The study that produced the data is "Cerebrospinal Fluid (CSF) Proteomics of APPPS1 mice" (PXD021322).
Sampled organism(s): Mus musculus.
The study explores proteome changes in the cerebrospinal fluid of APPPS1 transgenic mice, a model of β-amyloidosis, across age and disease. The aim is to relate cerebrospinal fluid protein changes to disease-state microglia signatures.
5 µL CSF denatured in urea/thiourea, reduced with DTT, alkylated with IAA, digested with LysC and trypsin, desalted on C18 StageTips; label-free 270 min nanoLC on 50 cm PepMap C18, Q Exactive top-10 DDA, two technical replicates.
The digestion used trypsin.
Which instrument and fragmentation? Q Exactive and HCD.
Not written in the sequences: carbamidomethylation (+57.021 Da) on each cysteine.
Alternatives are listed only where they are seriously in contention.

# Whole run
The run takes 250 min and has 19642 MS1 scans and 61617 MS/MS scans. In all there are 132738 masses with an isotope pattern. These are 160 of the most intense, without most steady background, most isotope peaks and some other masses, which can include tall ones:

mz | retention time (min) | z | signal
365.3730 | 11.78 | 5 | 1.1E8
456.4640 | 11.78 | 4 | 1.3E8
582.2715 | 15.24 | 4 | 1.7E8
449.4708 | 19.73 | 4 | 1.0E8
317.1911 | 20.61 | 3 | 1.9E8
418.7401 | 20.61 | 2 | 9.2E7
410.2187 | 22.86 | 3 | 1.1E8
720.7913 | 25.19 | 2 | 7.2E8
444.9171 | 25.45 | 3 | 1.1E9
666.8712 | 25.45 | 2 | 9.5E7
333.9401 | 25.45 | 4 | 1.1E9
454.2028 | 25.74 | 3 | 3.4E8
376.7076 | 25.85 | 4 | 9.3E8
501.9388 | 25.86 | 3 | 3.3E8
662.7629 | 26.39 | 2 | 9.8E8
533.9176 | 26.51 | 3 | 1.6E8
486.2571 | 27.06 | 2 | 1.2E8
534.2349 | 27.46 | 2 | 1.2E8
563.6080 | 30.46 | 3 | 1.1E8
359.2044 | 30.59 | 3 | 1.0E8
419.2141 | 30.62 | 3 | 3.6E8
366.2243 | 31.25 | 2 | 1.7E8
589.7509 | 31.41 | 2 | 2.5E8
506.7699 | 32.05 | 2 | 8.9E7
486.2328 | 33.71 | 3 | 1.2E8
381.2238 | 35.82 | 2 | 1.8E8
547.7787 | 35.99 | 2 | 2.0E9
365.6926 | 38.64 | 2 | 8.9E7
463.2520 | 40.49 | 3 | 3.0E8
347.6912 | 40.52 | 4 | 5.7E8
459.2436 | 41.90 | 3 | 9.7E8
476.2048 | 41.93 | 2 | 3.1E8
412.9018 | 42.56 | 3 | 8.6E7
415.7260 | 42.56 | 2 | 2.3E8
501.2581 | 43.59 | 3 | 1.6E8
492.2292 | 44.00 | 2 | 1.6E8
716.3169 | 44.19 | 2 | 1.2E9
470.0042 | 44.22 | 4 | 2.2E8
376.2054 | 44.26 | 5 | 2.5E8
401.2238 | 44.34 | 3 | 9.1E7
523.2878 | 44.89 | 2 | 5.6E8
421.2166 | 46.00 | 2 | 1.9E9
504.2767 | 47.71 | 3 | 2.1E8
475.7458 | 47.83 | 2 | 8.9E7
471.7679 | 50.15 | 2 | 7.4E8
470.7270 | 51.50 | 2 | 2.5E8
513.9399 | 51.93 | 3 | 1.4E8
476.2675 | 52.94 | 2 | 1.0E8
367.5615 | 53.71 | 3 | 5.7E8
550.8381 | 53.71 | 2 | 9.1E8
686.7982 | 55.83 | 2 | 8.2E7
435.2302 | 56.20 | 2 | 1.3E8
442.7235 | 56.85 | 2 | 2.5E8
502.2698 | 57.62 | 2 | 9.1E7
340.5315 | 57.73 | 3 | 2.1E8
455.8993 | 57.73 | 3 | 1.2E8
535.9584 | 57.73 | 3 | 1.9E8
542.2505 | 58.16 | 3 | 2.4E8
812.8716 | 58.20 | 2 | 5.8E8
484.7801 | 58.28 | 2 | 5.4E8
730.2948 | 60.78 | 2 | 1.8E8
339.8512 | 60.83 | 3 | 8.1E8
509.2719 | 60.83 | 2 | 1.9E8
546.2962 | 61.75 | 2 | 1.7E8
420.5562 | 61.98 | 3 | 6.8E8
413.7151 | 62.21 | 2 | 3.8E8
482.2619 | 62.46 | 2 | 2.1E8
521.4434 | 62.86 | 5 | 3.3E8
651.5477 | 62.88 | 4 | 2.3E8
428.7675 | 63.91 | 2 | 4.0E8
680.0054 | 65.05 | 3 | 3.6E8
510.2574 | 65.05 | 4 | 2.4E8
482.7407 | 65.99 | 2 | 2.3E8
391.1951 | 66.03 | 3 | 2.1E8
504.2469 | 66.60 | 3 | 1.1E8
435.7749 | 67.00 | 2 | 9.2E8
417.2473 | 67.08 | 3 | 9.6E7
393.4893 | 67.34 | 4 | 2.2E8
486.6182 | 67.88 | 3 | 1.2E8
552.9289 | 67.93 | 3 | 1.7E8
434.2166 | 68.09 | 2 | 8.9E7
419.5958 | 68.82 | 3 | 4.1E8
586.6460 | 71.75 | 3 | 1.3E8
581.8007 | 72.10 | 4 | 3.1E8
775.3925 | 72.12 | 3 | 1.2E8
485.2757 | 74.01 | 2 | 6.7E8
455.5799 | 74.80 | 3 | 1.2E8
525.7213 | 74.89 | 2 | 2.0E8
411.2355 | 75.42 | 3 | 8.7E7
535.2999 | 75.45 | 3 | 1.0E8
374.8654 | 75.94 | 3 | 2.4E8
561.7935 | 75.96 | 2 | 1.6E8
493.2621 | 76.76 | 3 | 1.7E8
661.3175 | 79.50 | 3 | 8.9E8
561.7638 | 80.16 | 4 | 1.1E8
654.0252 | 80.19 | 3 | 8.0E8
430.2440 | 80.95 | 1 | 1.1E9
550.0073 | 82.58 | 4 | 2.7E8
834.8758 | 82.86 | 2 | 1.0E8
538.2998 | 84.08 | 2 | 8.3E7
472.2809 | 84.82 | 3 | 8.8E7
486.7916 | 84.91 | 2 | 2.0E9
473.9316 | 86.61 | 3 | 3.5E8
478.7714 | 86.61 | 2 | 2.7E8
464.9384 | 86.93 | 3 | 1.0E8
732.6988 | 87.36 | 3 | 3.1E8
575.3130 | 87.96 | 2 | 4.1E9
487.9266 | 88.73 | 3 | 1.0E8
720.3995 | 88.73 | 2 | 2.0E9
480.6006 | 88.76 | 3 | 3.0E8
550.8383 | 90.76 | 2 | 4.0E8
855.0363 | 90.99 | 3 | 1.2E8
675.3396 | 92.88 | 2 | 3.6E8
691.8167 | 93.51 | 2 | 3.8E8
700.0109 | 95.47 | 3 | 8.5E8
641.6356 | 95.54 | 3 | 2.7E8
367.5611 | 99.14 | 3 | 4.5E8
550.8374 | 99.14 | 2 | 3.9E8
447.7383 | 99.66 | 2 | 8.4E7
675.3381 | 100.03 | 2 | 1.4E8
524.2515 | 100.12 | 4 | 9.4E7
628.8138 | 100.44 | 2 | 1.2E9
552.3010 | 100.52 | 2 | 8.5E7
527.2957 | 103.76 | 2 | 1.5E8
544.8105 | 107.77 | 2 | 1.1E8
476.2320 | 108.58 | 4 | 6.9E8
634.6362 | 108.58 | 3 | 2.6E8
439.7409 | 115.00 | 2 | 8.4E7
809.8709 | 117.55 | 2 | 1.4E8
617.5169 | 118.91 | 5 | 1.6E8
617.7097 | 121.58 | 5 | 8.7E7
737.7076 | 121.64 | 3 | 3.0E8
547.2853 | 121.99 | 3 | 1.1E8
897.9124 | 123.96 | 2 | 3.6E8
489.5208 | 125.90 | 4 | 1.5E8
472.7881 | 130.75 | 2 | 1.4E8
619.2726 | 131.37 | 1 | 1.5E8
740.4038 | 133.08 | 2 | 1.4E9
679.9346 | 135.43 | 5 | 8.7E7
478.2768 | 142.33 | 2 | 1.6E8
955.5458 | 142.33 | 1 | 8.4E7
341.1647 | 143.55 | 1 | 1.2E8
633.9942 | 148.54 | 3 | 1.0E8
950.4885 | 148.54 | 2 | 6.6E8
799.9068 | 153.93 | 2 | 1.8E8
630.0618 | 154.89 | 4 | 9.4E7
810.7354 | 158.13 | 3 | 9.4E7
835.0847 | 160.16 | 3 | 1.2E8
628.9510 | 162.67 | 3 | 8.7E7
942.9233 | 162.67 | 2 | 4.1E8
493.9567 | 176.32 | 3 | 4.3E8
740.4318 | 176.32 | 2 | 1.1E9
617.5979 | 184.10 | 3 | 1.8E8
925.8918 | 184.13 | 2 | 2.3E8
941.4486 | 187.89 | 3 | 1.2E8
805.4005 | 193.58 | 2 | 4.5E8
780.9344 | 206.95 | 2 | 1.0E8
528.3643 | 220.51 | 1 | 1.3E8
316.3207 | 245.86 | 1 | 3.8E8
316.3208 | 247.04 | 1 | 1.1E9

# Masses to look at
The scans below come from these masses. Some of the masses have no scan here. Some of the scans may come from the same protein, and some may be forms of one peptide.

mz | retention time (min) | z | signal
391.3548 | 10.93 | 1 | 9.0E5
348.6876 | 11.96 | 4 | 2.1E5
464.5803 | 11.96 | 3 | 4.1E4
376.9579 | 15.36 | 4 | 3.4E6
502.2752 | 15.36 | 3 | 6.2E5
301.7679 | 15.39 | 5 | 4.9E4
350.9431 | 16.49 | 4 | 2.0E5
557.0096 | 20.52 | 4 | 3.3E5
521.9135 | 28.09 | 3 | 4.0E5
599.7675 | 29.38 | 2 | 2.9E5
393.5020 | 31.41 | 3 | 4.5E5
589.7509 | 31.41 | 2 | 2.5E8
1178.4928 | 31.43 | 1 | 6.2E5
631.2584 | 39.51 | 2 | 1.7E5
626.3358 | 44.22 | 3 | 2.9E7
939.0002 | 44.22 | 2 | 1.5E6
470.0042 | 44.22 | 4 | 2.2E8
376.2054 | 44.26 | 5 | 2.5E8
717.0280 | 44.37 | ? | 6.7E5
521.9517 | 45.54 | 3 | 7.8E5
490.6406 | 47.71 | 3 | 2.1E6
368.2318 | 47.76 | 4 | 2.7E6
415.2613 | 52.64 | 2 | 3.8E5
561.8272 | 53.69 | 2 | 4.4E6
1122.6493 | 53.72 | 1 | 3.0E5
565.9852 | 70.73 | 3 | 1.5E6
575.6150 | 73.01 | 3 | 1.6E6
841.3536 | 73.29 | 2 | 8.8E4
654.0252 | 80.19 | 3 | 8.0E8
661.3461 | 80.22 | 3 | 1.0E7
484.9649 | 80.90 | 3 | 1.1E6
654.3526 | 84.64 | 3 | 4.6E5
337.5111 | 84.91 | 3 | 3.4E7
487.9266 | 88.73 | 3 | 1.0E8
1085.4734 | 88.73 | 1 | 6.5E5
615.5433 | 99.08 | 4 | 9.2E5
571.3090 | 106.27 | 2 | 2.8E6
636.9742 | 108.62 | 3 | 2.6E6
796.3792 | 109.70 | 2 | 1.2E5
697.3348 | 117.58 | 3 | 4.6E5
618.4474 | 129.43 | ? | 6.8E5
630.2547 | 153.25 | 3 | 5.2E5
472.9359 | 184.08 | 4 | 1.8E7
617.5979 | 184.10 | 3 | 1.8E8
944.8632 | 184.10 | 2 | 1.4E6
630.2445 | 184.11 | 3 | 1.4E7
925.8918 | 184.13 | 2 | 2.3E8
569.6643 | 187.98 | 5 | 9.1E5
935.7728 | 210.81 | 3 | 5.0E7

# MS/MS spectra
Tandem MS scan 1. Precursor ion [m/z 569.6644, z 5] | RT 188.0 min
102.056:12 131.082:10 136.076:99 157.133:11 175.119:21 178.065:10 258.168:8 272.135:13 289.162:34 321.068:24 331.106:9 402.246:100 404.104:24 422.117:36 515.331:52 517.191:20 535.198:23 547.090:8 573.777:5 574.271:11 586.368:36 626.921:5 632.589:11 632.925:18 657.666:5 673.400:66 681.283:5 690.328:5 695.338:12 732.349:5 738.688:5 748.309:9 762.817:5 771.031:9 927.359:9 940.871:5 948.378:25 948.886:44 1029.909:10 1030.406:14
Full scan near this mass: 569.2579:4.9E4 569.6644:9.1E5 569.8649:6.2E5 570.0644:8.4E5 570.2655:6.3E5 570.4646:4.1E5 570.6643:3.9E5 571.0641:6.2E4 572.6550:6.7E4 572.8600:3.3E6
Identified fragments: 175.119 y1, 289.162 y2, 402.246 y3, 515.331 y4, 258.168 y4^2, 586.368 y5, 673.400 y6, 321.068 b2, 422.117 b3, 535.198 b4, 948.378 b15^2, 1029.909 b16^2, 272.135 y2-NH3, 404.104 b3-H2O, 517.191 b4-H2O, 102.056 imm E, 136.076 imm Y, 948.886 b15^2 M+1, 1030.406 b16^2 M+1
Possible identities:
* CCTLPEDQRLPCVEDYLSAILNR, carrying a sodium ion in place of a proton (+21.982 Da) at an undetermined site | probable, 90%
Source protein: Albumin (Alb, P07724)

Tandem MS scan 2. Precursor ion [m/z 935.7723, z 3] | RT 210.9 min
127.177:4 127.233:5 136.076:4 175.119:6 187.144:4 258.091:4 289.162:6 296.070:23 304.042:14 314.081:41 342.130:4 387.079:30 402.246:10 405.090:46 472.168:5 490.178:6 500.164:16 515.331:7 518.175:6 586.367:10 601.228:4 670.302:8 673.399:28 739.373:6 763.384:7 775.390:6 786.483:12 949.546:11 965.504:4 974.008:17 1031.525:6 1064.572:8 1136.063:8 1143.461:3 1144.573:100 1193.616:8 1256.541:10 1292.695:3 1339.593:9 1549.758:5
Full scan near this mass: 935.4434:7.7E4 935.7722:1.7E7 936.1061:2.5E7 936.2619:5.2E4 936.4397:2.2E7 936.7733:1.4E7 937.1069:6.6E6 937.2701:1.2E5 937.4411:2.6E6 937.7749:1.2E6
Identified fragments: -
Possible identities: no reliable match

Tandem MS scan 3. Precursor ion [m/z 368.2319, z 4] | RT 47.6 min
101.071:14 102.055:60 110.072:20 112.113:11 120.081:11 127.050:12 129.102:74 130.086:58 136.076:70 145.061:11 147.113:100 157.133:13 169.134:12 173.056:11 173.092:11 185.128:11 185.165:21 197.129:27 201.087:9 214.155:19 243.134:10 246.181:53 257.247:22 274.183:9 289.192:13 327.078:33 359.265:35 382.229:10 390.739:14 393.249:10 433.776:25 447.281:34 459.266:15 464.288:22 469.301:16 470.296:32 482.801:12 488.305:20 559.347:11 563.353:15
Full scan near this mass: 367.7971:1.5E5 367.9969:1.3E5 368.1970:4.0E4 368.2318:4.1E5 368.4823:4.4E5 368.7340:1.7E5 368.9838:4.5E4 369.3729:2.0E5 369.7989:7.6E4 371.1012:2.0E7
Identified fragments: 147.113 y1, 246.181 y2, 359.265 y3, 488.305 y4, 559.347 y5, 129.102 y1-H2O, 130.086 y1-NH3, 470.296 y4-H2O, 390.739 b7-H2O^2, 447.281 b8-H2O^2, 482.801 b9-H2O^2, 101.071 a1, 214.155 a2, 157.133 internal AL-CO, 173.092 internal TA, 185.128 internal AL, 201.087 internal AE, 243.134 internal EL, 102.055 imm E
Possible identities:
* QIKKQTALAELVK | probable, 90%
Source protein: Albumin (Alb, P07724)

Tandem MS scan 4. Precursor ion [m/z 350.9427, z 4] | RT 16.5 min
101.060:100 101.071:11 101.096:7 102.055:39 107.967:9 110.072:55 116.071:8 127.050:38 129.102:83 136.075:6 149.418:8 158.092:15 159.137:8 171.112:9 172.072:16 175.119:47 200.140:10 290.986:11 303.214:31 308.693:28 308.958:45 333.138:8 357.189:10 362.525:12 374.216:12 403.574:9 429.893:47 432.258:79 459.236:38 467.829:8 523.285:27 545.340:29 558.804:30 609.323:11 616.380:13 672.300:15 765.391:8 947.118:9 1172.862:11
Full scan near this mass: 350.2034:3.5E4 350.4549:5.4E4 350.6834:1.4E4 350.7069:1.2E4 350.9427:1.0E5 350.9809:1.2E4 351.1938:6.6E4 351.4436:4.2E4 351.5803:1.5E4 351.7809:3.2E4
Identified fragments: 175.119 y1, 303.214 y2, 432.258 y3, 545.340 y4, 616.380 y5, 308.693 y5^2, 459.236 y8^2, 523.285 y9^2, 558.804 y10^2, 429.893 y12^3, 171.112 b2, 158.092 y1-NH3, 172.072 internal GN, 200.140 internal AK, 102.055 imm E
Possible identities:
* IGNAKGDEALEKR | confident, 99%
Source protein: Phosphoserine aminotransferase (Psat1, Q99K85)

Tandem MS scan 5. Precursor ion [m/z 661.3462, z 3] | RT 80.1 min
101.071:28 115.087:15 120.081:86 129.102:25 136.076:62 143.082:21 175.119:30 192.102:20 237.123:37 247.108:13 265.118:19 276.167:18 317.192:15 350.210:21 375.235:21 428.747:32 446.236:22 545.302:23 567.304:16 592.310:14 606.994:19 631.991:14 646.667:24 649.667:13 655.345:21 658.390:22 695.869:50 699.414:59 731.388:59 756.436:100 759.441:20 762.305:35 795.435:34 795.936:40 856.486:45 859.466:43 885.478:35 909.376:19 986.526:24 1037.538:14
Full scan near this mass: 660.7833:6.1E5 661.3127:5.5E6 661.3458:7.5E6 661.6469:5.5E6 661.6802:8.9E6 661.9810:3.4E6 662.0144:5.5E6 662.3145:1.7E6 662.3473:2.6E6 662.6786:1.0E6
Identified fragments: -
Possible identities: no confident match

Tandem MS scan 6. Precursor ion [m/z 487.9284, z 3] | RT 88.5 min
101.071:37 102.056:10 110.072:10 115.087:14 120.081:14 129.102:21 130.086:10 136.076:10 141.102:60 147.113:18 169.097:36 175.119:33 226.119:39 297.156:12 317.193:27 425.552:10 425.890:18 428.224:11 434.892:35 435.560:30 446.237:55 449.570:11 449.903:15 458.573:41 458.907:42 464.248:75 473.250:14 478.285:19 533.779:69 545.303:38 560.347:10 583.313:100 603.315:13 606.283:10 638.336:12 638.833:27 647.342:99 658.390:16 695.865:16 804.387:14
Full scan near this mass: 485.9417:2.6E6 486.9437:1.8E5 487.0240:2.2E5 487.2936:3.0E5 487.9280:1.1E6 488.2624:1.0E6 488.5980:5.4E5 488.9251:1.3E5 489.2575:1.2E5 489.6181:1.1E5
Identified fragments: -
Possible identities: none found

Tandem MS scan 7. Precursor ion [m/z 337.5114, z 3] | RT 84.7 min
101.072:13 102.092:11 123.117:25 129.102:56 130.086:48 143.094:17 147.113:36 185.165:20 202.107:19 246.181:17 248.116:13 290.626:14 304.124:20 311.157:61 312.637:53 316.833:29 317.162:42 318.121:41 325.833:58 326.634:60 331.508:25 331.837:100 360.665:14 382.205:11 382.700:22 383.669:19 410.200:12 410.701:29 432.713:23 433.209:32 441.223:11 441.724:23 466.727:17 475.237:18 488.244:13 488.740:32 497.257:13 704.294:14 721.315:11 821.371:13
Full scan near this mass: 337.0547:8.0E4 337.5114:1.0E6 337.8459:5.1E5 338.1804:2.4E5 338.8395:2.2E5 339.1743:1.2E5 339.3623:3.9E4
Identified fragments: -
Possible identities: no confident match

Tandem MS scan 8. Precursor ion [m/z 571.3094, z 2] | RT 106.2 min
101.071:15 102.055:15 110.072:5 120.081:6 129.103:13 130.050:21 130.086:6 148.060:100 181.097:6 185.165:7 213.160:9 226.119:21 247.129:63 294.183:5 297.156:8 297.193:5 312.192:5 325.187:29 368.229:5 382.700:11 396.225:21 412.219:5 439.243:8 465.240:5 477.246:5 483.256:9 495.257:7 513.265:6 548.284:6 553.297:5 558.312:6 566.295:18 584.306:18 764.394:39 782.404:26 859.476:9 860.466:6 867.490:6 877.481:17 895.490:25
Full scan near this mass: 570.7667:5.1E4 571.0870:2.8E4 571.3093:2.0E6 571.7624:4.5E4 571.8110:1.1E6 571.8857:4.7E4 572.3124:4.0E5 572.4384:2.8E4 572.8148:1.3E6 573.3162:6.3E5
Identified fragments: 148.060 y1, 247.129 y2, 558.312 y5, 297.156 b3, 396.225 b4, 483.256 b5, 584.306 b6, 782.404 b8, 895.490 b9, 130.050 y1-H2O, 465.240 b5-H2O, 566.295 b6-H2O, 764.394 b8-H2O, 877.481 b9-H2O, 368.229 a4, 867.490 a9, 185.165 internal LV-CO, 213.160 internal LV, 226.119 internal PQ, 294.183 internal PTL-H2O, 312.192 internal PTL, 325.187 internal PQV, 412.219 internal PQVS, 513.265 internal PQVST, 101.071 imm Q, 102.055 imm E
Possible identities:
* APQVSTPTLVE | confident, 99%
Source protein: Albumin (Alb, P07724)

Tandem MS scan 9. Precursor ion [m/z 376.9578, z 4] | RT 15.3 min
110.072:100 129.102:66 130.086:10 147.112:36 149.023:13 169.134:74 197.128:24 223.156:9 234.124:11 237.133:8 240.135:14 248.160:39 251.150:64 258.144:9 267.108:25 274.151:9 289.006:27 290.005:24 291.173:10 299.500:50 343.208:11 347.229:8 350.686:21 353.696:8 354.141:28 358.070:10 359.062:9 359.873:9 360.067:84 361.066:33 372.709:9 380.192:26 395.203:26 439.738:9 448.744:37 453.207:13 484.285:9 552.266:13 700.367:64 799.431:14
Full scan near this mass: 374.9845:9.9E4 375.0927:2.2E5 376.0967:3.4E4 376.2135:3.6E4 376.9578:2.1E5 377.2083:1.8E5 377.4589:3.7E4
Identified fragments: 147.112 y1, 248.160 y2, 347.229 y3, 484.285 y4, 700.367 y6, 350.686 y6^2, 234.124 y6^3, 799.431 y7, 448.744 y8^2, 299.500 y8^3, 251.150 b2, 380.192 b3, 353.696 b6^2, 129.102 y1-H2O, 130.086 y1-NH3, 439.738 y8-H2O^2, 223.156 a2, 169.134 internal PV-CO, 197.128 internal PV, 237.133 internal HV, 240.135 internal EK-H2O, 258.144 internal EK, 267.108 internal HE, 354.141 internal SEH, 395.203 internal HEK, 453.207 internal VSEH, 110.072 imm H
Possible identities:
* LHEKTPVSEHVTK | confident, 99%
Source protein: Albumin (Alb, P07724)

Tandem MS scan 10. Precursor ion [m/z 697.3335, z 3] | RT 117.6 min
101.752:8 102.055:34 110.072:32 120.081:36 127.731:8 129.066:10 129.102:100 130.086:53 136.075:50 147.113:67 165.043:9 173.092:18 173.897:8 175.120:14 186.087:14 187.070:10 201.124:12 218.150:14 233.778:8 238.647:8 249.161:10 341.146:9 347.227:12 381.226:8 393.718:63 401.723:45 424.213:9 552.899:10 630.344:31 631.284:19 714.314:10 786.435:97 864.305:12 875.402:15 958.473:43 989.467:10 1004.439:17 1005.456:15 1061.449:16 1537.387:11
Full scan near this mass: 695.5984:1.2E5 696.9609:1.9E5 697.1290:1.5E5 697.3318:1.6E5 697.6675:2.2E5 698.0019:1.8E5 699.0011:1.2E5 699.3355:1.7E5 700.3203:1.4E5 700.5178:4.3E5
Identified fragments: 147.113 y1, 347.227 y3, 786.435 y7, 393.718 y7^2, 958.473 y9, 631.284 b5, 875.402 b7, 1004.439 b8, 1061.449 b9, 129.102 y1-H2O, 130.086 y1-NH3, 201.124 a2, 129.066 internal GA, 186.087 internal GAG, 187.070 internal EG, 341.146 internal PDQ, 102.055 imm E, 120.081 imm F
Possible identities:
* LDDRMPFEGAGDPDQVSLK | probable, 90%
Source protein: VIP peptides (Vip, P32648)

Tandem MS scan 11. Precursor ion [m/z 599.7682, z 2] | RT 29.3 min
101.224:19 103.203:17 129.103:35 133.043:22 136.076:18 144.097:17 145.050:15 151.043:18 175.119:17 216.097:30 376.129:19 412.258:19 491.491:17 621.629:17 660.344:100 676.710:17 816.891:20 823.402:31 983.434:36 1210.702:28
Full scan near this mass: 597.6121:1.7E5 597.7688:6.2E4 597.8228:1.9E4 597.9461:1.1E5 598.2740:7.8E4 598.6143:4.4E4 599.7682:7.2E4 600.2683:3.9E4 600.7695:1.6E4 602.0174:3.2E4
Identified fragments: 175.119 y1, 660.344 y6, 823.402 y7, 983.434 y8, 216.097 b2, 376.129 b3, 133.043 imm C(cam), 136.076 imm Y
Possible identities:
* TNCYGNSLNR | probable, 90%
Source protein: Protein CTLA-2-alpha (Ctla2a, P12399)

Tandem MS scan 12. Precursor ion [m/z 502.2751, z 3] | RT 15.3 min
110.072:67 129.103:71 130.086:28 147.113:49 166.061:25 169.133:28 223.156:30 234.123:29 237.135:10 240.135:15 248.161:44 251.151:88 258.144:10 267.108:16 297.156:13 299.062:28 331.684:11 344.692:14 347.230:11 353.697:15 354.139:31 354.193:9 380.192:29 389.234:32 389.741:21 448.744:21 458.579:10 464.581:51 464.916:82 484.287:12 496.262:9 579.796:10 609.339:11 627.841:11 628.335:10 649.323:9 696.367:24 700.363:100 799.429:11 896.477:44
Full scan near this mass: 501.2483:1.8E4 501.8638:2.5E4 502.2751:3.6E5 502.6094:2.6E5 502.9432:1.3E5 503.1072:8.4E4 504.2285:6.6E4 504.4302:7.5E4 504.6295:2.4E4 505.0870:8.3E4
Same neutral mass as scan 9, at another charge and at about the same time. Shared peaks include that scan's b6^2, y1, y2, y3, y4, y6, y7 and y8^2.
Identified fragments: 147.113 y1, 248.161 y2, 347.230 y3, 484.287 y4, 700.363 y6, 799.429 y7, 896.477 y8, 448.744 y8^2, 627.841 y11^2, 696.367 y12^2, 464.581 y12^3, 251.151 b2, 380.192 b3, 609.339 b5, 353.697 b6^2, 579.796 b10^2, 129.103 y1-H2O, 130.086 y1-NH3, 344.692 b6-H2O^2, 223.156 a2, 237.135 internal HV, 240.135 internal EK-H2O, 258.144 internal EK, 267.108 internal HE, 354.139 internal SEH, 110.072 imm H, 464.916 y12^3 M+1
Possible identities:
* LHEKTPVSEHVTK | confident, 99%
Source protein: Albumin (Alb, P07724)

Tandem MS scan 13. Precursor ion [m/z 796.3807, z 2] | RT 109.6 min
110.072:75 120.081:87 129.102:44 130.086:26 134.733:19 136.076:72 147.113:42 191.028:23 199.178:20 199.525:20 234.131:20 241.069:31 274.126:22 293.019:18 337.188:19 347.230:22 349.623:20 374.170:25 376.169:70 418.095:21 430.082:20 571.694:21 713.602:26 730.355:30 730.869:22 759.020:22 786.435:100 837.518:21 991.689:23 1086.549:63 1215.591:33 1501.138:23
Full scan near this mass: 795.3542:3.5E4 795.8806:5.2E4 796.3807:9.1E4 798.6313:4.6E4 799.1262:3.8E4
Identified fragments: 147.113 y1, 347.230 y3, 786.435 y7, 1086.549 y11, 1215.591 y12, 730.355 y14^2, 376.169 b3, 129.102 y1-H2O, 130.086 y1-NH3, 374.170 internal PFE, 120.081 imm F
Possible identities:
* MPFEGAGDPDQVSLK isolated at M+1 | probable, 90%
Source protein: VIP peptides (Vip, P32648)

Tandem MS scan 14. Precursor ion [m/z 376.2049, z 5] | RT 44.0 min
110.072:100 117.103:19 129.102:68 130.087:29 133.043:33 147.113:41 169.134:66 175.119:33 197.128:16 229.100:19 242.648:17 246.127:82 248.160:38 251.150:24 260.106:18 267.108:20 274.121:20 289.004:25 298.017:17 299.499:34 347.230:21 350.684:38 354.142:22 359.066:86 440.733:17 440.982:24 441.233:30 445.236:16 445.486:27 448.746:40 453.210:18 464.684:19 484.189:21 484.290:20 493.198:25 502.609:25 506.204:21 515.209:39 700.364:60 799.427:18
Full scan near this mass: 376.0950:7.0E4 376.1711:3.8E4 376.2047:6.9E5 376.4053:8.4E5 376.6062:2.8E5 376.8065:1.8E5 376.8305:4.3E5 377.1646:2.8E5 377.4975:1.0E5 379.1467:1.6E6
Against scan 12, the neutral mass is about 372.18 Da heavier. Recurring here: scan 12's y1, y2, y3, y4, y6, y7 and y8^2.
Identified fragments: 147.113 y1, 248.160 y2, 347.230 y3, 484.290 y4, 242.648 y4^2, 700.364 y6, 350.684 y6^2, 799.427 y7, 448.746 y8^2, 299.499 y8^3, 260.106 b2, 129.102 y1-H2O, 130.087 y1-NH3, 354.142 internal SEH, 453.210 internal VSEH, 110.072 imm H, 133.043 imm C(cam)
Possible identities:
* VCLLHEKTPVSEHVTK | confident, 99%
Source protein: Albumin (Alb, P07724)

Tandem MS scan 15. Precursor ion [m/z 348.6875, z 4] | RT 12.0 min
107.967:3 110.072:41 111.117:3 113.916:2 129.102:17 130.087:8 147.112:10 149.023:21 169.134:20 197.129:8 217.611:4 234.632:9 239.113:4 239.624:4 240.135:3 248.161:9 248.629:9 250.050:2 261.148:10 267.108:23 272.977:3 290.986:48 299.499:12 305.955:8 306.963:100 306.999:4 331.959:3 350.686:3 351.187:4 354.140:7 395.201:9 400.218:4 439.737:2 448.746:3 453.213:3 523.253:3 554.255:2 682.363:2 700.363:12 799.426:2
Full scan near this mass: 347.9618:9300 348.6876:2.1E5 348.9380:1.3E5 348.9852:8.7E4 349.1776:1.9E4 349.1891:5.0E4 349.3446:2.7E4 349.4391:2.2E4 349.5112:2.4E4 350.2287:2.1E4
Against scan 9, this peptide measures about 113.08 Da lighter. The peaks in common include that scan's y1, y2, y6, y6^2, y7, y8^2 and y8^3. Moved by the same mass: scan 9's b3 to 267.108 (b2 here).
Identified fragments: 147.112 y1, 248.161 y2, 700.363 y6, 350.686 y6^2, 799.426 y7, 400.218 y7^2, 448.746 y8^2, 299.499 y8^3, 267.108 b2, 395.201 b3, 248.629 b4^2, 523.253 b9^2, 129.102 y1-H2O, 130.087 y1-NH3, 682.363 y6-H2O, 439.737 y8-H2O^2, 239.624 b4-H2O^2, 239.113 a2, 354.140 internal SEH, 110.072 imm H
Possible identities:
* HEKTPVSEHVTK | confident, 99%
Source protein: Albumin (Alb, P07724)

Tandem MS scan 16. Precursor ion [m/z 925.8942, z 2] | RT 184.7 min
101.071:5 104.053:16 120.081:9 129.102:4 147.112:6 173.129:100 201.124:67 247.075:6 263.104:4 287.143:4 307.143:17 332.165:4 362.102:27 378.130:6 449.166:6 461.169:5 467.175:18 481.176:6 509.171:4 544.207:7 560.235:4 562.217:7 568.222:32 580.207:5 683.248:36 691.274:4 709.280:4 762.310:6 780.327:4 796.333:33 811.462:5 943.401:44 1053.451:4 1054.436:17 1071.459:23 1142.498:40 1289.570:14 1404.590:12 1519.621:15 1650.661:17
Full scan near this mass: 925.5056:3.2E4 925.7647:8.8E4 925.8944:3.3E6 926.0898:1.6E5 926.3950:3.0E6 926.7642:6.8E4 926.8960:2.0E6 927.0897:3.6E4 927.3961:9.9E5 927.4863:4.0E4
Identified fragments: 147.112 y1, 307.143 y2, 467.175 y3, 568.222 y4, 683.248 y5, 796.333 y6, 943.401 y7, 1071.459 y8, 1142.498 y9, 1289.570 y10, 1404.590 y11, 1519.621 y12, 1650.661 y13, 201.124 b2, 332.165 b3, 562.217 b5, 709.280 b6, 780.327 b7, 129.102 y1-H2O, 449.166 y3-H2O, 1053.451 y8-H2O, 1054.436 y8-NH3, 544.207 b5-H2O, 691.274 b6-H2O, 762.310 b7-H2O, 173.129 a2, 247.075 internal MD, 263.104 internal DF, 362.102 internal MDD, 378.130 internal DDF, 461.169 internal VMDD, 509.171 internal MDDF, 101.071 imm Q, 104.053 imm M, 120.081 imm F
Possible identities:
* TVMDDFAQFLDTCCK | confident, 99%
Source protein: Albumin (Alb, P07724)

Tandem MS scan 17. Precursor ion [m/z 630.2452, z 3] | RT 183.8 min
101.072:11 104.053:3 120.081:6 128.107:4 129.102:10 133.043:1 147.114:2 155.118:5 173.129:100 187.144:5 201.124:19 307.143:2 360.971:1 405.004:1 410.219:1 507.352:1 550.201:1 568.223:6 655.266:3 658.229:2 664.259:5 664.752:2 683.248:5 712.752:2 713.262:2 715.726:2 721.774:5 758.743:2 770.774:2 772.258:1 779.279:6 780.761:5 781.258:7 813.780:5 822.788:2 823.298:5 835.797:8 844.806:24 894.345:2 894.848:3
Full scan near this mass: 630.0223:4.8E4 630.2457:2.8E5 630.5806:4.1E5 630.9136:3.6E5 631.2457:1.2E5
Relative to scan 16, the neutral mass is about 37.94 Da heavier. The peaks in common include scan 16's b2, y1, y2, y4 and y5.
Identified fragments: 147.114 y1, 307.143 y2, 568.223 y4, 683.248 y5, 721.774 y11^2, 779.279 y12^2, 844.806 y13^2, 894.345 y14^2, 201.124 b2, 129.102 y1-H2O, 713.262 y11-NH3^2, 770.774 y12-NH3^2, 835.797 y13-H2O^2, 173.129 a2, 101.072 imm Q, 104.053 imm M, 120.081 imm F, 133.043 imm C(cam)
Possible identities:
* TVMDDFAQFLDTCCK and a calcium ion in place of two protons (+37.947 Da), position not fixed by the fragments | probable, 90%
Source protein: Albumin (Alb, P07724)

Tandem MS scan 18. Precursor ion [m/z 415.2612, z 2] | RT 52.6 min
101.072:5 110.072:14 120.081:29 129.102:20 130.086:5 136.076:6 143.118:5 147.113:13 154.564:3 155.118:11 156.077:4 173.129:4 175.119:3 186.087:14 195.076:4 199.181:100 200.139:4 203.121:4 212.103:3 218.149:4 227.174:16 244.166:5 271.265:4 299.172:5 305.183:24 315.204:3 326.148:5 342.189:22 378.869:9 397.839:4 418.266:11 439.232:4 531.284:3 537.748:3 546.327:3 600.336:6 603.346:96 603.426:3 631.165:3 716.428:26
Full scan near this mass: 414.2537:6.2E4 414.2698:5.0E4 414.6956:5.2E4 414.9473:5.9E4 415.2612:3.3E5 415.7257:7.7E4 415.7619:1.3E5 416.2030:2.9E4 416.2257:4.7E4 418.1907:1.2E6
Identified fragments: 147.113 y1, 218.149 y2, 305.183 y3, 418.266 y4, 546.327 y5, 603.346 y6, 716.428 y7, 227.174 b2, 129.102 y1-H2O, 130.086 y1-NH3, 200.139 y2-H2O, 199.181 a2, 186.087 internal GQ, 299.172 internal LGQ, 101.072 imm Q
Possible identities:
* LLGQISAK | confident, 99%
Source protein: VIP peptides (Vip, P32648)

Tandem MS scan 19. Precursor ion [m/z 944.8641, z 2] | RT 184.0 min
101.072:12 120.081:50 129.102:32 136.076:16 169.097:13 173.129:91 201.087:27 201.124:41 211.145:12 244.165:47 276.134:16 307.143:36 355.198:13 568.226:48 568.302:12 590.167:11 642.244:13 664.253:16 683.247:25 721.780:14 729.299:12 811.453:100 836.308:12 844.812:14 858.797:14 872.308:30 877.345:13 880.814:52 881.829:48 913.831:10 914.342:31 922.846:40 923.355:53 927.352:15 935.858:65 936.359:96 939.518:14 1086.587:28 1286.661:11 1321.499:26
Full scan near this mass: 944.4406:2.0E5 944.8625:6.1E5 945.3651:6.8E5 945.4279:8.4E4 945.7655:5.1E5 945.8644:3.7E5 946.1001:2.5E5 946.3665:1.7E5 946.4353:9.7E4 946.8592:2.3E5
Identified fragments: -
Possible identities: unidentified

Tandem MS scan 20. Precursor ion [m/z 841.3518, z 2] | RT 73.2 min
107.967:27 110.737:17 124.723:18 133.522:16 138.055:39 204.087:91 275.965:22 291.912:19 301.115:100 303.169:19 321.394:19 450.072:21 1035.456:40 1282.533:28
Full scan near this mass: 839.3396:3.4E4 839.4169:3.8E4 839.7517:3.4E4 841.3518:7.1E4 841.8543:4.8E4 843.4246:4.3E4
Identified fragments: 1035.456 y9, 1282.533 y11, 301.115 b3
Possible identities:
* NDAVCSPVDGSCICK | possible, 60%
* something else | possible, 40%
Source protein: Multiple epidermal growth factor-like domains protein 10 (Megf10, Q6DIB5), if the peptide is right

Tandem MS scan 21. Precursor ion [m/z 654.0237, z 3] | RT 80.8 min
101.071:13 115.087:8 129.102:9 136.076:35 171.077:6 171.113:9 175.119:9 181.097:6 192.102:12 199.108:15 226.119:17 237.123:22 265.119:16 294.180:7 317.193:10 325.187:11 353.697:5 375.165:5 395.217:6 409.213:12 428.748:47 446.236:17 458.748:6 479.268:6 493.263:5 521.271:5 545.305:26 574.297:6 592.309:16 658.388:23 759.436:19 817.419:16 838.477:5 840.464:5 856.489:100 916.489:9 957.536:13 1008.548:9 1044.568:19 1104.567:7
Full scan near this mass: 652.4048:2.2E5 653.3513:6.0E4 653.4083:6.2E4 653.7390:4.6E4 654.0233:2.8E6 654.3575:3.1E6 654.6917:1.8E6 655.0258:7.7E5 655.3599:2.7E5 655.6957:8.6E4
Identified fragments: 175.119 y1, 317.193 y3, 446.236 y4, 545.305 y5, 658.388 y6, 759.436 y7, 856.489 y8, 428.748 y8^2, 957.536 y9, 479.268 y9^2, 1044.568 y10, 265.119 b2, 521.271 b4, 592.309 b5, 817.419 b7, 409.213 b7^2, 916.489 b8, 458.748 b8^2, 1104.567 b10, 838.477 y8-H2O, 375.165 b3-H2O, 574.297 b5-H2O, 493.263 b9-H2O^2, 237.123 a2, 171.113 internal TP-CO, 181.097 internal TP-H2O, 199.108 internal TP, 226.119 internal PQ, 325.187 internal PQV, 101.071 imm Q, 136.076 imm Y
Possible identities:
* YTQKAPQVSTPTLVEAAR | confident, 99%
Source protein: Albumin (Alb, P07724)

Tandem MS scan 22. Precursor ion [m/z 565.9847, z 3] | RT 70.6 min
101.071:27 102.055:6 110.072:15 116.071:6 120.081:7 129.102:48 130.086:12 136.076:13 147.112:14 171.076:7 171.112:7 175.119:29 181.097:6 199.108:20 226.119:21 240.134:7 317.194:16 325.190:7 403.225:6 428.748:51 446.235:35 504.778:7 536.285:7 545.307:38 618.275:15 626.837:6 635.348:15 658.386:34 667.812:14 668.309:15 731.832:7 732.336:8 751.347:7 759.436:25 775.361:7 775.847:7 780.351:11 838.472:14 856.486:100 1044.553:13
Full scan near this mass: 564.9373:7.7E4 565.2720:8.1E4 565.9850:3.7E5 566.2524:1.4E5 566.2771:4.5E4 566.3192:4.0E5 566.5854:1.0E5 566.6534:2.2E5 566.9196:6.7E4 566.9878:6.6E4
Relative to scan 21, this peptide measures about 264.12 Da lighter. The peaks in common include scan 21's y1, y3, y4, y5, y6, y7, y8 and y8^2.
Identified fragments: 175.119 y1, 317.194 y3, 446.235 y4, 545.307 y5, 658.386 y6, 759.436 y7, 856.486 y8, 428.748 y8^2, 838.472 y8-H2O, 240.134 b2-NH3, 120.081 b2-H2O^2, 536.285 b5-NH3, 635.348 b6-NH3, 101.071 a1, 171.112 internal TP-CO, 181.097 internal TP-H2O, 199.108 internal TP, 226.119 internal PQ, 325.190 internal PQV, 102.055 imm E
Possible identities:
* QKAPQVSTPTLVEAAR | confident, 99%
Source protein: Albumin (Alb, P07724)

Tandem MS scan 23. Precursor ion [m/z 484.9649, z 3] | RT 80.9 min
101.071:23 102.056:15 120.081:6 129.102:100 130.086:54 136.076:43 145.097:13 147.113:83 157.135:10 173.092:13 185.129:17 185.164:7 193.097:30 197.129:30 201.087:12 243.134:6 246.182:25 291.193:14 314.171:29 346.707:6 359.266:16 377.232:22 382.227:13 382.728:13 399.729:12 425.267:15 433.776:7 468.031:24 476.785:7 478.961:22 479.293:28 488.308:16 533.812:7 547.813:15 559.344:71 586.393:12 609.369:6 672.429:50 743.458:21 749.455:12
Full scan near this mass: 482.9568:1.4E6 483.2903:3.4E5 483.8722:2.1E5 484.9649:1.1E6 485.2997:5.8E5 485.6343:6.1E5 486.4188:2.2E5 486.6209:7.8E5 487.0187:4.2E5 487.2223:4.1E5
Relative to scan 3, this peptide measures about 17.03 Da lighter. Shared peaks include that scan's y1, y2, y3, y4 and y5.
Identified fragments: 147.113 y1, 246.182 y2, 359.266 y3, 488.308 y4, 559.344 y5, 672.429 y6, 743.458 y7, 609.369 b5, 547.813 b10^2, 129.102 y1-H2O, 130.086 y1-NH3, 346.707 b6-H2O^2, 382.227 b7-H2O^2, 197.129 a2, 478.961 parent-H2O^3, 479.293 parent-NH3^3, 145.097 internal TA-CO, 157.135 internal AL-CO, 173.092 internal TA, 185.129 internal AL, 201.087 internal AE, 243.134 internal EL, 314.171 internal LAE, 101.071 imm Q, 102.056 imm E
Possible identities:
* [Gln->pyro-Glu]-QIKKQTALAELVK | confident, 99%
Source protein: Albumin (Alb, P07724)

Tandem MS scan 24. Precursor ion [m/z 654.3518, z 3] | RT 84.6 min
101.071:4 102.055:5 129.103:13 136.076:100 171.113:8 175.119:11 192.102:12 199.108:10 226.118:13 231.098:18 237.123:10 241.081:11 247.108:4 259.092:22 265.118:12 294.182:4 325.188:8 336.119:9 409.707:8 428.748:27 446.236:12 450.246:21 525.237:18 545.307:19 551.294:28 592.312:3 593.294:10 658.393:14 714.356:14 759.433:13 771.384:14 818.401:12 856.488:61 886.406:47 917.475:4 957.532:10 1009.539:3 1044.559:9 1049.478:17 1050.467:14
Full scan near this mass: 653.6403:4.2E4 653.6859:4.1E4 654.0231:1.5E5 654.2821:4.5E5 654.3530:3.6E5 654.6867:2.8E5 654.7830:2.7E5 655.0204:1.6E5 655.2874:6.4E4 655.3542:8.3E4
Compared with scan 21, this peptide measures about 0.98 Da heavier. Shared peaks include that scan's y4, y5, y6, y7, y8, y8^2, y9 and y10. Shifted by that mass, divided by the ion's charge: that scan's b5 to 593.294, b7 to 818.401, b7^2 to 409.707, b8 to 917.475.
Identified fragments: 175.119 y1, 446.236 y4, 545.307 y5, 658.393 y6, 759.433 y7, 856.488 y8, 428.748 y8^2, 957.532 y9, 1044.559 y10, 265.118 b2, 593.294 b5, 818.401 b7, 409.707 b7^2, 917.475 b8, 247.108 b2-H2O, 237.123 a2, 171.113 internal TP-CO, 199.108 internal TP, 226.118 internal PQ, 231.098 internal TQ[Deamidated], 325.188 internal PQV, 101.071 imm Q, 102.055 imm E, 136.076 imm Y
Possible identities:
* YTQ[Deamidated]KAPQVSTPTLVEAAR | probable, 85%
* YTQKAPQ[Deamidated]VSTPTLVEAAR | unlikely, 10%
Source protein: Albumin (Alb, P07724)

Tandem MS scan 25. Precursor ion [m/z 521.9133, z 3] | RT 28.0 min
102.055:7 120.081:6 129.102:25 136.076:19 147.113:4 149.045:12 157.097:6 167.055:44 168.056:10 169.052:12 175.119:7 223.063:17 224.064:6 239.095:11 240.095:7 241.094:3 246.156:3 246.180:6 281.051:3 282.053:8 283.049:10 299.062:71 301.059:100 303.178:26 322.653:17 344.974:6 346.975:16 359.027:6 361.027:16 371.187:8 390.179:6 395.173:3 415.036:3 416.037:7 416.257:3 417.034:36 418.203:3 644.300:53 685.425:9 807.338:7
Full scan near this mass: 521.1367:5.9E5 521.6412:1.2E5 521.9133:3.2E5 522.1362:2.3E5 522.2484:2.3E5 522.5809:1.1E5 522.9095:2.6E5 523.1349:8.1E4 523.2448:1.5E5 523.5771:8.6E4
Identified fragments: 175.119 y1, 303.178 y2, 418.203 y3, 644.300 y5, 322.653 y5^2, 157.097 b2, 395.173 b7-H2O^2, 129.102 a2, 390.179 internal TKC, 102.055 imm E
Possible identities:
* VGTKCCTLPEDQR | confident, 99%
Source protein: Albumin (Alb, P07724)

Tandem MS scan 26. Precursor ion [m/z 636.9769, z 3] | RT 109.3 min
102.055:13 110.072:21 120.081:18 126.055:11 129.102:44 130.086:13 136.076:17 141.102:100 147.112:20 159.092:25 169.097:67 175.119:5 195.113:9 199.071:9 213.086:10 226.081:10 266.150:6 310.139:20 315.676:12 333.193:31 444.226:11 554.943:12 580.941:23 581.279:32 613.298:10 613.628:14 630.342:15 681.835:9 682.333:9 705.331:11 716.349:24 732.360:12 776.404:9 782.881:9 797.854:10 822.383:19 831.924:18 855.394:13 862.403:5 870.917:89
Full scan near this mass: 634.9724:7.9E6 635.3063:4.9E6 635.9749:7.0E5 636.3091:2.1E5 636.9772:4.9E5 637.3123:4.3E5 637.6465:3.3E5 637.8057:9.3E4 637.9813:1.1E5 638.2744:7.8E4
Identified fragments: 147.112 y1, 333.193 y2, 776.404 y5, 716.349 y11^2, 822.383 y13^2, 870.917 y14^2, 580.941 y14^3, 613.298 y15^3, 169.097 b2, 266.150 b3, 129.102 y1-H2O, 130.086 y1-NH3, 444.226 y3-H2O, 862.403 y14-NH3^2, 141.102 a2, 195.113 internal PP, 213.086 internal PD, 310.139 internal PPD, 102.055 imm E, 159.092 imm W, 581.279 y14^3 M+1, 613.628 y15^3 M+1
Possible identities:
* APPPDPSLDNEWKEWK | probable, 90%
Source protein: Protein CTLA-2-alpha (Ctla2a, P12399)

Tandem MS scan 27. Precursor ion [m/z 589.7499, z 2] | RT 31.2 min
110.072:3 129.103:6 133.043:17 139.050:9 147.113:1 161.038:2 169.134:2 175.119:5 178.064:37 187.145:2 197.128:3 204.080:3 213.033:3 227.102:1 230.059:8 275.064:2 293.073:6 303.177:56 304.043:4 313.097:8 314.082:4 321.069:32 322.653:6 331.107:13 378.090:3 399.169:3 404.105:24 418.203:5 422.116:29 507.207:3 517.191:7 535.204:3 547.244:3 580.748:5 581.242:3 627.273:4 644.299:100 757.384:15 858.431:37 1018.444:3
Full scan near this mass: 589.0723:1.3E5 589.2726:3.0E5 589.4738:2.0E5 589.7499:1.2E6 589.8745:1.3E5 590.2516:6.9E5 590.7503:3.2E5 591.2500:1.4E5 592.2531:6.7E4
Relative to scan 25, this peptide measures about 385.23 Da lighter. Shared peaks include that scan's y1, y2, y3, y5 and y5^2.
Identified fragments: 175.119 y1, 303.177 y2, 418.203 y3, 547.244 y4, 644.299 y5, 322.653 y5^2, 757.384 y6, 858.431 y7, 321.069 b2, 422.116 b3, 535.204 b4, 627.273 y5-NH3, 404.105 b3-H2O, 517.191 b4-H2O, 133.043 a1, 293.073 a2, 507.207 a4, 580.748 parent-H2O^2, 581.242 parent-NH3^2, 227.102 internal PE
Possible identities:
* CCTLPEDQR | confident, 99%
Source protein: Albumin (Alb, P07724)

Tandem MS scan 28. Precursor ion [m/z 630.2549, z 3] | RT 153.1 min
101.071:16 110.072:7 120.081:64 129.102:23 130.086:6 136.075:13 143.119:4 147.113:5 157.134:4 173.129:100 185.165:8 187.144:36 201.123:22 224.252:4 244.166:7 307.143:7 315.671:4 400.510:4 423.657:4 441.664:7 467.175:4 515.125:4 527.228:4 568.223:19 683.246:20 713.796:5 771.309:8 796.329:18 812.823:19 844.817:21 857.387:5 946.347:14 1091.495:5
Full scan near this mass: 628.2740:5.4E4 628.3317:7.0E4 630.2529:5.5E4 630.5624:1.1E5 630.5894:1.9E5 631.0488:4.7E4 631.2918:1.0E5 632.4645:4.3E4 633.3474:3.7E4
Compared with scan 16, this peptide measures about 37.97 Da heavier. Recurring here: scan 16's b2, y1, y2, y3, y4, y5 and y6.
Identified fragments: 147.113 y1, 307.143 y2, 467.175 y3, 568.223 y4, 683.246 y5, 796.329 y6, 713.796 y11^2, 771.309 y12^2, 844.817 y13^2, 201.123 b2, 946.347 b8, 129.102 y1-H2O, 130.086 y1-NH3, 527.228 y8-H2O^2, 812.823 y13-CH4SO^2, 173.129 a2, 101.071 imm Q, 120.081 imm F
Possible identities:
* TVM[Oxidation]DDFAQFLDTCCK and a sodium ion in place of a proton (+21.982 Da), position not fixed by the fragments | probable, 90%
Source protein: Albumin (Alb, P07724)

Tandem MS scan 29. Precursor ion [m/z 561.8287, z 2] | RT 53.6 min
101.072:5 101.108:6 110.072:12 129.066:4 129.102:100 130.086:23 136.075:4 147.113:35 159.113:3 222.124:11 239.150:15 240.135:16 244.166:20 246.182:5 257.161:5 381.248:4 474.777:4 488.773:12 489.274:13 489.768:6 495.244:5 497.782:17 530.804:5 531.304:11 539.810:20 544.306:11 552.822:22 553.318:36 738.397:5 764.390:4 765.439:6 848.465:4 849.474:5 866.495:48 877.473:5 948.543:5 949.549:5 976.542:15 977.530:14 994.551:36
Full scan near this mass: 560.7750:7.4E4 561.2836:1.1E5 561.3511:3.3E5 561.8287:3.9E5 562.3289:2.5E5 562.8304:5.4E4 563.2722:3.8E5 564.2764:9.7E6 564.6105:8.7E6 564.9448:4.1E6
Identified fragments: 147.113 y1, 246.182 y2, 866.495 y8, 994.551 y9, 497.782 y9^2, 257.161 b2, 764.390 b7, 877.473 b8, 976.542 b9, 488.773 b9^2, 129.102 y1-H2O, 130.086 y1-NH3, 849.474 y8-NH3, 977.530 y9-NH3, 239.150 b2-H2O, 240.135 b2-NH3, 101.108 a1, 948.543 a9, 552.822 parent-H2O^2, 553.318 parent-NH3^2, 101.072 imm Q, 489.274 b9^2 M+1, 949.549 a9 M+1
Possible identities:
* KQTALAELVK and a sodium ion in place of a proton (+21.982 Da), position not fixed by the fragments | probable, 90%
Source protein: Albumin (Alb, P07724)

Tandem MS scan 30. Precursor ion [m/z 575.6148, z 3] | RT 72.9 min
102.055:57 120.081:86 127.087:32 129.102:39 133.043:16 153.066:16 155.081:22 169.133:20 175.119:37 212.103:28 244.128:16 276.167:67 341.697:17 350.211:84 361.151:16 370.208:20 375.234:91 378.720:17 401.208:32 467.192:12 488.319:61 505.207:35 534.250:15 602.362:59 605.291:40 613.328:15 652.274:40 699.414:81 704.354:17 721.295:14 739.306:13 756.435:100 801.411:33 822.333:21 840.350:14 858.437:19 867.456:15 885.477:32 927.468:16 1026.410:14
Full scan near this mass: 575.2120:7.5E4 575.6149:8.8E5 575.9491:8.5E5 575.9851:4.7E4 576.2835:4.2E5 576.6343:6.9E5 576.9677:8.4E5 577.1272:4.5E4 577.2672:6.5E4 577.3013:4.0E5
Identified fragments: 175.119 y1, 276.167 y2, 375.234 y3, 488.319 y4, 602.362 y5, 699.414 y6, 350.211 y6^2, 756.435 y7, 378.720 y7^2, 885.477 y8, 244.128 b2, 505.207 b4, 652.274 b5, 739.306 b6, 840.350 b7, 1026.410 b9, 341.697 y6-NH3^2, 370.208 y7-NH3^2, 721.295 b6-H2O, 361.151 b6-H2O^2, 127.087 internal GP-CO, 155.081 internal GP, 212.103 internal PN, 102.055 imm E, 120.081 imm F, 133.043 imm C(cam)
Possible identities:
* KDTCFSTEGPNLVTR | confident, 99%
Source protein: Albumin (Alb, P07724)

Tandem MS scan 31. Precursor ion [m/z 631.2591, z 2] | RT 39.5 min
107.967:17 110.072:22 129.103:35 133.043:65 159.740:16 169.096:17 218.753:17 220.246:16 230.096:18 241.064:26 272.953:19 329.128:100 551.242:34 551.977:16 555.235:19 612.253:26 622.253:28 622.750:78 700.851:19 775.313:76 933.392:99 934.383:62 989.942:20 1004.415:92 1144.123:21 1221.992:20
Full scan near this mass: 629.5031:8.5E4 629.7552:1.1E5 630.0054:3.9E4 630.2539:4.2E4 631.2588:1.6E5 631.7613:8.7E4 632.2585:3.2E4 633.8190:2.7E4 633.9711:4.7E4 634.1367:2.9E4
Identified fragments: 555.235 y4, 612.253 y5, 775.313 y6, 933.392 y8, 1004.415 y9, 551.242 y10^2, 329.128 b3, 133.043 a1, 230.096 a2, 622.253 parent-H2O^2, 622.750 parent-NH3^2, 169.096 internal PA
Possible identities:
* CPAGTYGYGCR | confident, 99%
Source protein: Multiple epidermal growth factor-like domains protein 10 (Megf10, Q6DIB5)

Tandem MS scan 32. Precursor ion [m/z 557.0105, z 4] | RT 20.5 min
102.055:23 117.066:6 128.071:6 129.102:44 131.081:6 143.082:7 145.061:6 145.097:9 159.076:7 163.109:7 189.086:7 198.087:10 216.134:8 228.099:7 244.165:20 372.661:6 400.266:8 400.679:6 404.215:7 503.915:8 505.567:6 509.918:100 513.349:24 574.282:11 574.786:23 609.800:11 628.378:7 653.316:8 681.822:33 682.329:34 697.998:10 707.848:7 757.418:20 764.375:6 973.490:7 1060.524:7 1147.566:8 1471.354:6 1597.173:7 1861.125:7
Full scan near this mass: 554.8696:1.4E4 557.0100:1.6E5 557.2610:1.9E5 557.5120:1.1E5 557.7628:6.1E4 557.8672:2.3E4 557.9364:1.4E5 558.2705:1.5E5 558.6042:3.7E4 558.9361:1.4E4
Identified fragments: 244.165 y2, 400.266 y3, 513.349 y4, 628.378 y5, 757.418 y6, 973.490 y8, 1060.524 y9, 1147.566 y10, 574.282 y10^2, 609.800 y11^2, 653.316 y12^2, 681.822 y13^2, 216.134 b2, 129.102 y1-H2O, 372.661 b7-H2O^2, 102.055 imm E, 682.329 y13^2 M+1
Possible identities:
* SKEESNSTGSASSSEEDIRPK | confident, 99%
Source protein: Dentin matrix acidic phosphoprotein 1 (Dmp1, O55188)

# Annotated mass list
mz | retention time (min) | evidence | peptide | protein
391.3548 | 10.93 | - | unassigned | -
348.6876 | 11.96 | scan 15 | HEKTPVSEHVTK | Alb
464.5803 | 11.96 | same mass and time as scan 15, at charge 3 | HEKTPVSEHVTK | Alb
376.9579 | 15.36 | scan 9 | LHEKTPVSEHVTK | Alb
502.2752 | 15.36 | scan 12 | LHEKTPVSEHVTK | Alb
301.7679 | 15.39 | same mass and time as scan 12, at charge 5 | LHEKTPVSEHVTK | Alb
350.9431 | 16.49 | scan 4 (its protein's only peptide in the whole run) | IGNAKGDEALEKR | Psat1 (rests on one peptide)
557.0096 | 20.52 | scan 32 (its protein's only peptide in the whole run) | SKEESNSTGSASSSEEDIRPK | Dmp1 (rests on one peptide)
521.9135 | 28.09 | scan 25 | VGTKCCTLPEDQR | Alb
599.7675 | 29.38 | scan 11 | TNCYGNSLNR | Ctla2a
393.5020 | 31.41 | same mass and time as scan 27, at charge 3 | CCTLPEDQR | Alb
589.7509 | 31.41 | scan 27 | CCTLPEDQR | Alb
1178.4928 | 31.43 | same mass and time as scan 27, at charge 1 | CCTLPEDQR | Alb
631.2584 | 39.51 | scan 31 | CPAGTYGYGCR | Megf10
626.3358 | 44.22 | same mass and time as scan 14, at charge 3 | VCLLHEKTPVSEHVTK | Alb
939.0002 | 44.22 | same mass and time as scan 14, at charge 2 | VCLLHEKTPVSEHVTK | Alb
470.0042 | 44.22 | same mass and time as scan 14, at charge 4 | VCLLHEKTPVSEHVTK | Alb
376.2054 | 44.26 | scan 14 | VCLLHEKTPVSEHVTK | Alb
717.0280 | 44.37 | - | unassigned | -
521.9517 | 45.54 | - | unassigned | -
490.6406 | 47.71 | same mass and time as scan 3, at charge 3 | QIKKQTALAELVK | Alb
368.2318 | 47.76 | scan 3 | QIKKQTALAELVK | Alb
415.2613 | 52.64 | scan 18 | LLGQISAK | Vip
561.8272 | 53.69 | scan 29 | KQTALAELVK and a sodium ion in place of a proton (+21.982 Da), position not fixed by the fragments | Alb
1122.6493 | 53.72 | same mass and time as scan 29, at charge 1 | KQTALAELVK, carrying a sodium ion in place of a proton (+21.982 Da) at an undetermined site | Alb
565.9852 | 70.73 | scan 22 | QKAPQVSTPTLVEAAR | Alb
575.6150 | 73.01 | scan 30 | KDTCFSTEGPNLVTR | Alb
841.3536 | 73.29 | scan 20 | NDAVCSPVDGSCICK (uncertain) | Megf10, if the peptide is right
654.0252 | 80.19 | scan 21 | YTQKAPQVSTPTLVEAAR | Alb
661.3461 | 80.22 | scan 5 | unassigned | -
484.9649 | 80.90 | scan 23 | [Gln->pyro-Glu]-QIKKQTALAELVK | Alb
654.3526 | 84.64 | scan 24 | YTQ[Deamidated]KAPQVSTPTLVEAAR (site uncertain) | Alb
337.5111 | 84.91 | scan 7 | unassigned | -
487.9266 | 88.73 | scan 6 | unassigned | -
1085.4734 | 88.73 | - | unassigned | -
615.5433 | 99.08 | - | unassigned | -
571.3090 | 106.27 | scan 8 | APQVSTPTLVE | Alb
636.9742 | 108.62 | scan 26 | APPPDPSLDNEWKEWK | Ctla2a
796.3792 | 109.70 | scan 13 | MPFEGAGDPDQVSLK isolated at M+1 | Vip
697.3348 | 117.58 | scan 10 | LDDRMPFEGAGDPDQVSLK | Vip
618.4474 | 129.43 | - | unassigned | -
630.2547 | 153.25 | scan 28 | TVM[Oxidation]DDFAQFLDTCCK with a sodium ion in place of a proton (+21.982 Da) (unlocalised) | Alb
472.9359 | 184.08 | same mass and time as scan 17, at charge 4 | TVMDDFAQFLDTCCK and a calcium ion in place of two protons (+37.947 Da), position not fixed by the fragments | Alb
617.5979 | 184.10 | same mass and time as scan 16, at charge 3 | TVMDDFAQFLDTCCK | Alb
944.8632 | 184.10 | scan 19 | unassigned | -
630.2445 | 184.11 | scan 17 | TVMDDFAQFLDTCCK + a calcium ion in place of two protons (+37.947 Da) (site open) | Alb
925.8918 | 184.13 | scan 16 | TVMDDFAQFLDTCCK | Alb
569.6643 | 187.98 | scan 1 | CCTLPEDQRLPCVEDYLSAILNR plus a sodium ion in place of a proton (+21.982 Da), site not determined | Alb
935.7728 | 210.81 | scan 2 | unassigned | -

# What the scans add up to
- Scans 1, 3, 8, 9, 12, 14, 15, 16, 17, 21, 22, 23, 24, 25, 27, 28, 29 and 30: 13 peptides of Albumin (Alb, P07724). These scans cover residues 435-452, 457-499, 546-558, 570-584 and 588-602 of its 608 residues.
- Scans 10, 13 and 18: 3 peptides of VIP peptides (Vip, P32648). These scans cover residues 37-55 and 93-100 of its 170 residues.
- Scans 11 and 26: 2 peptides of Protein CTLA-2-alpha (Ctla2a, P12399). These scans cover residues 29-44 and 101-110 of its 137 residues.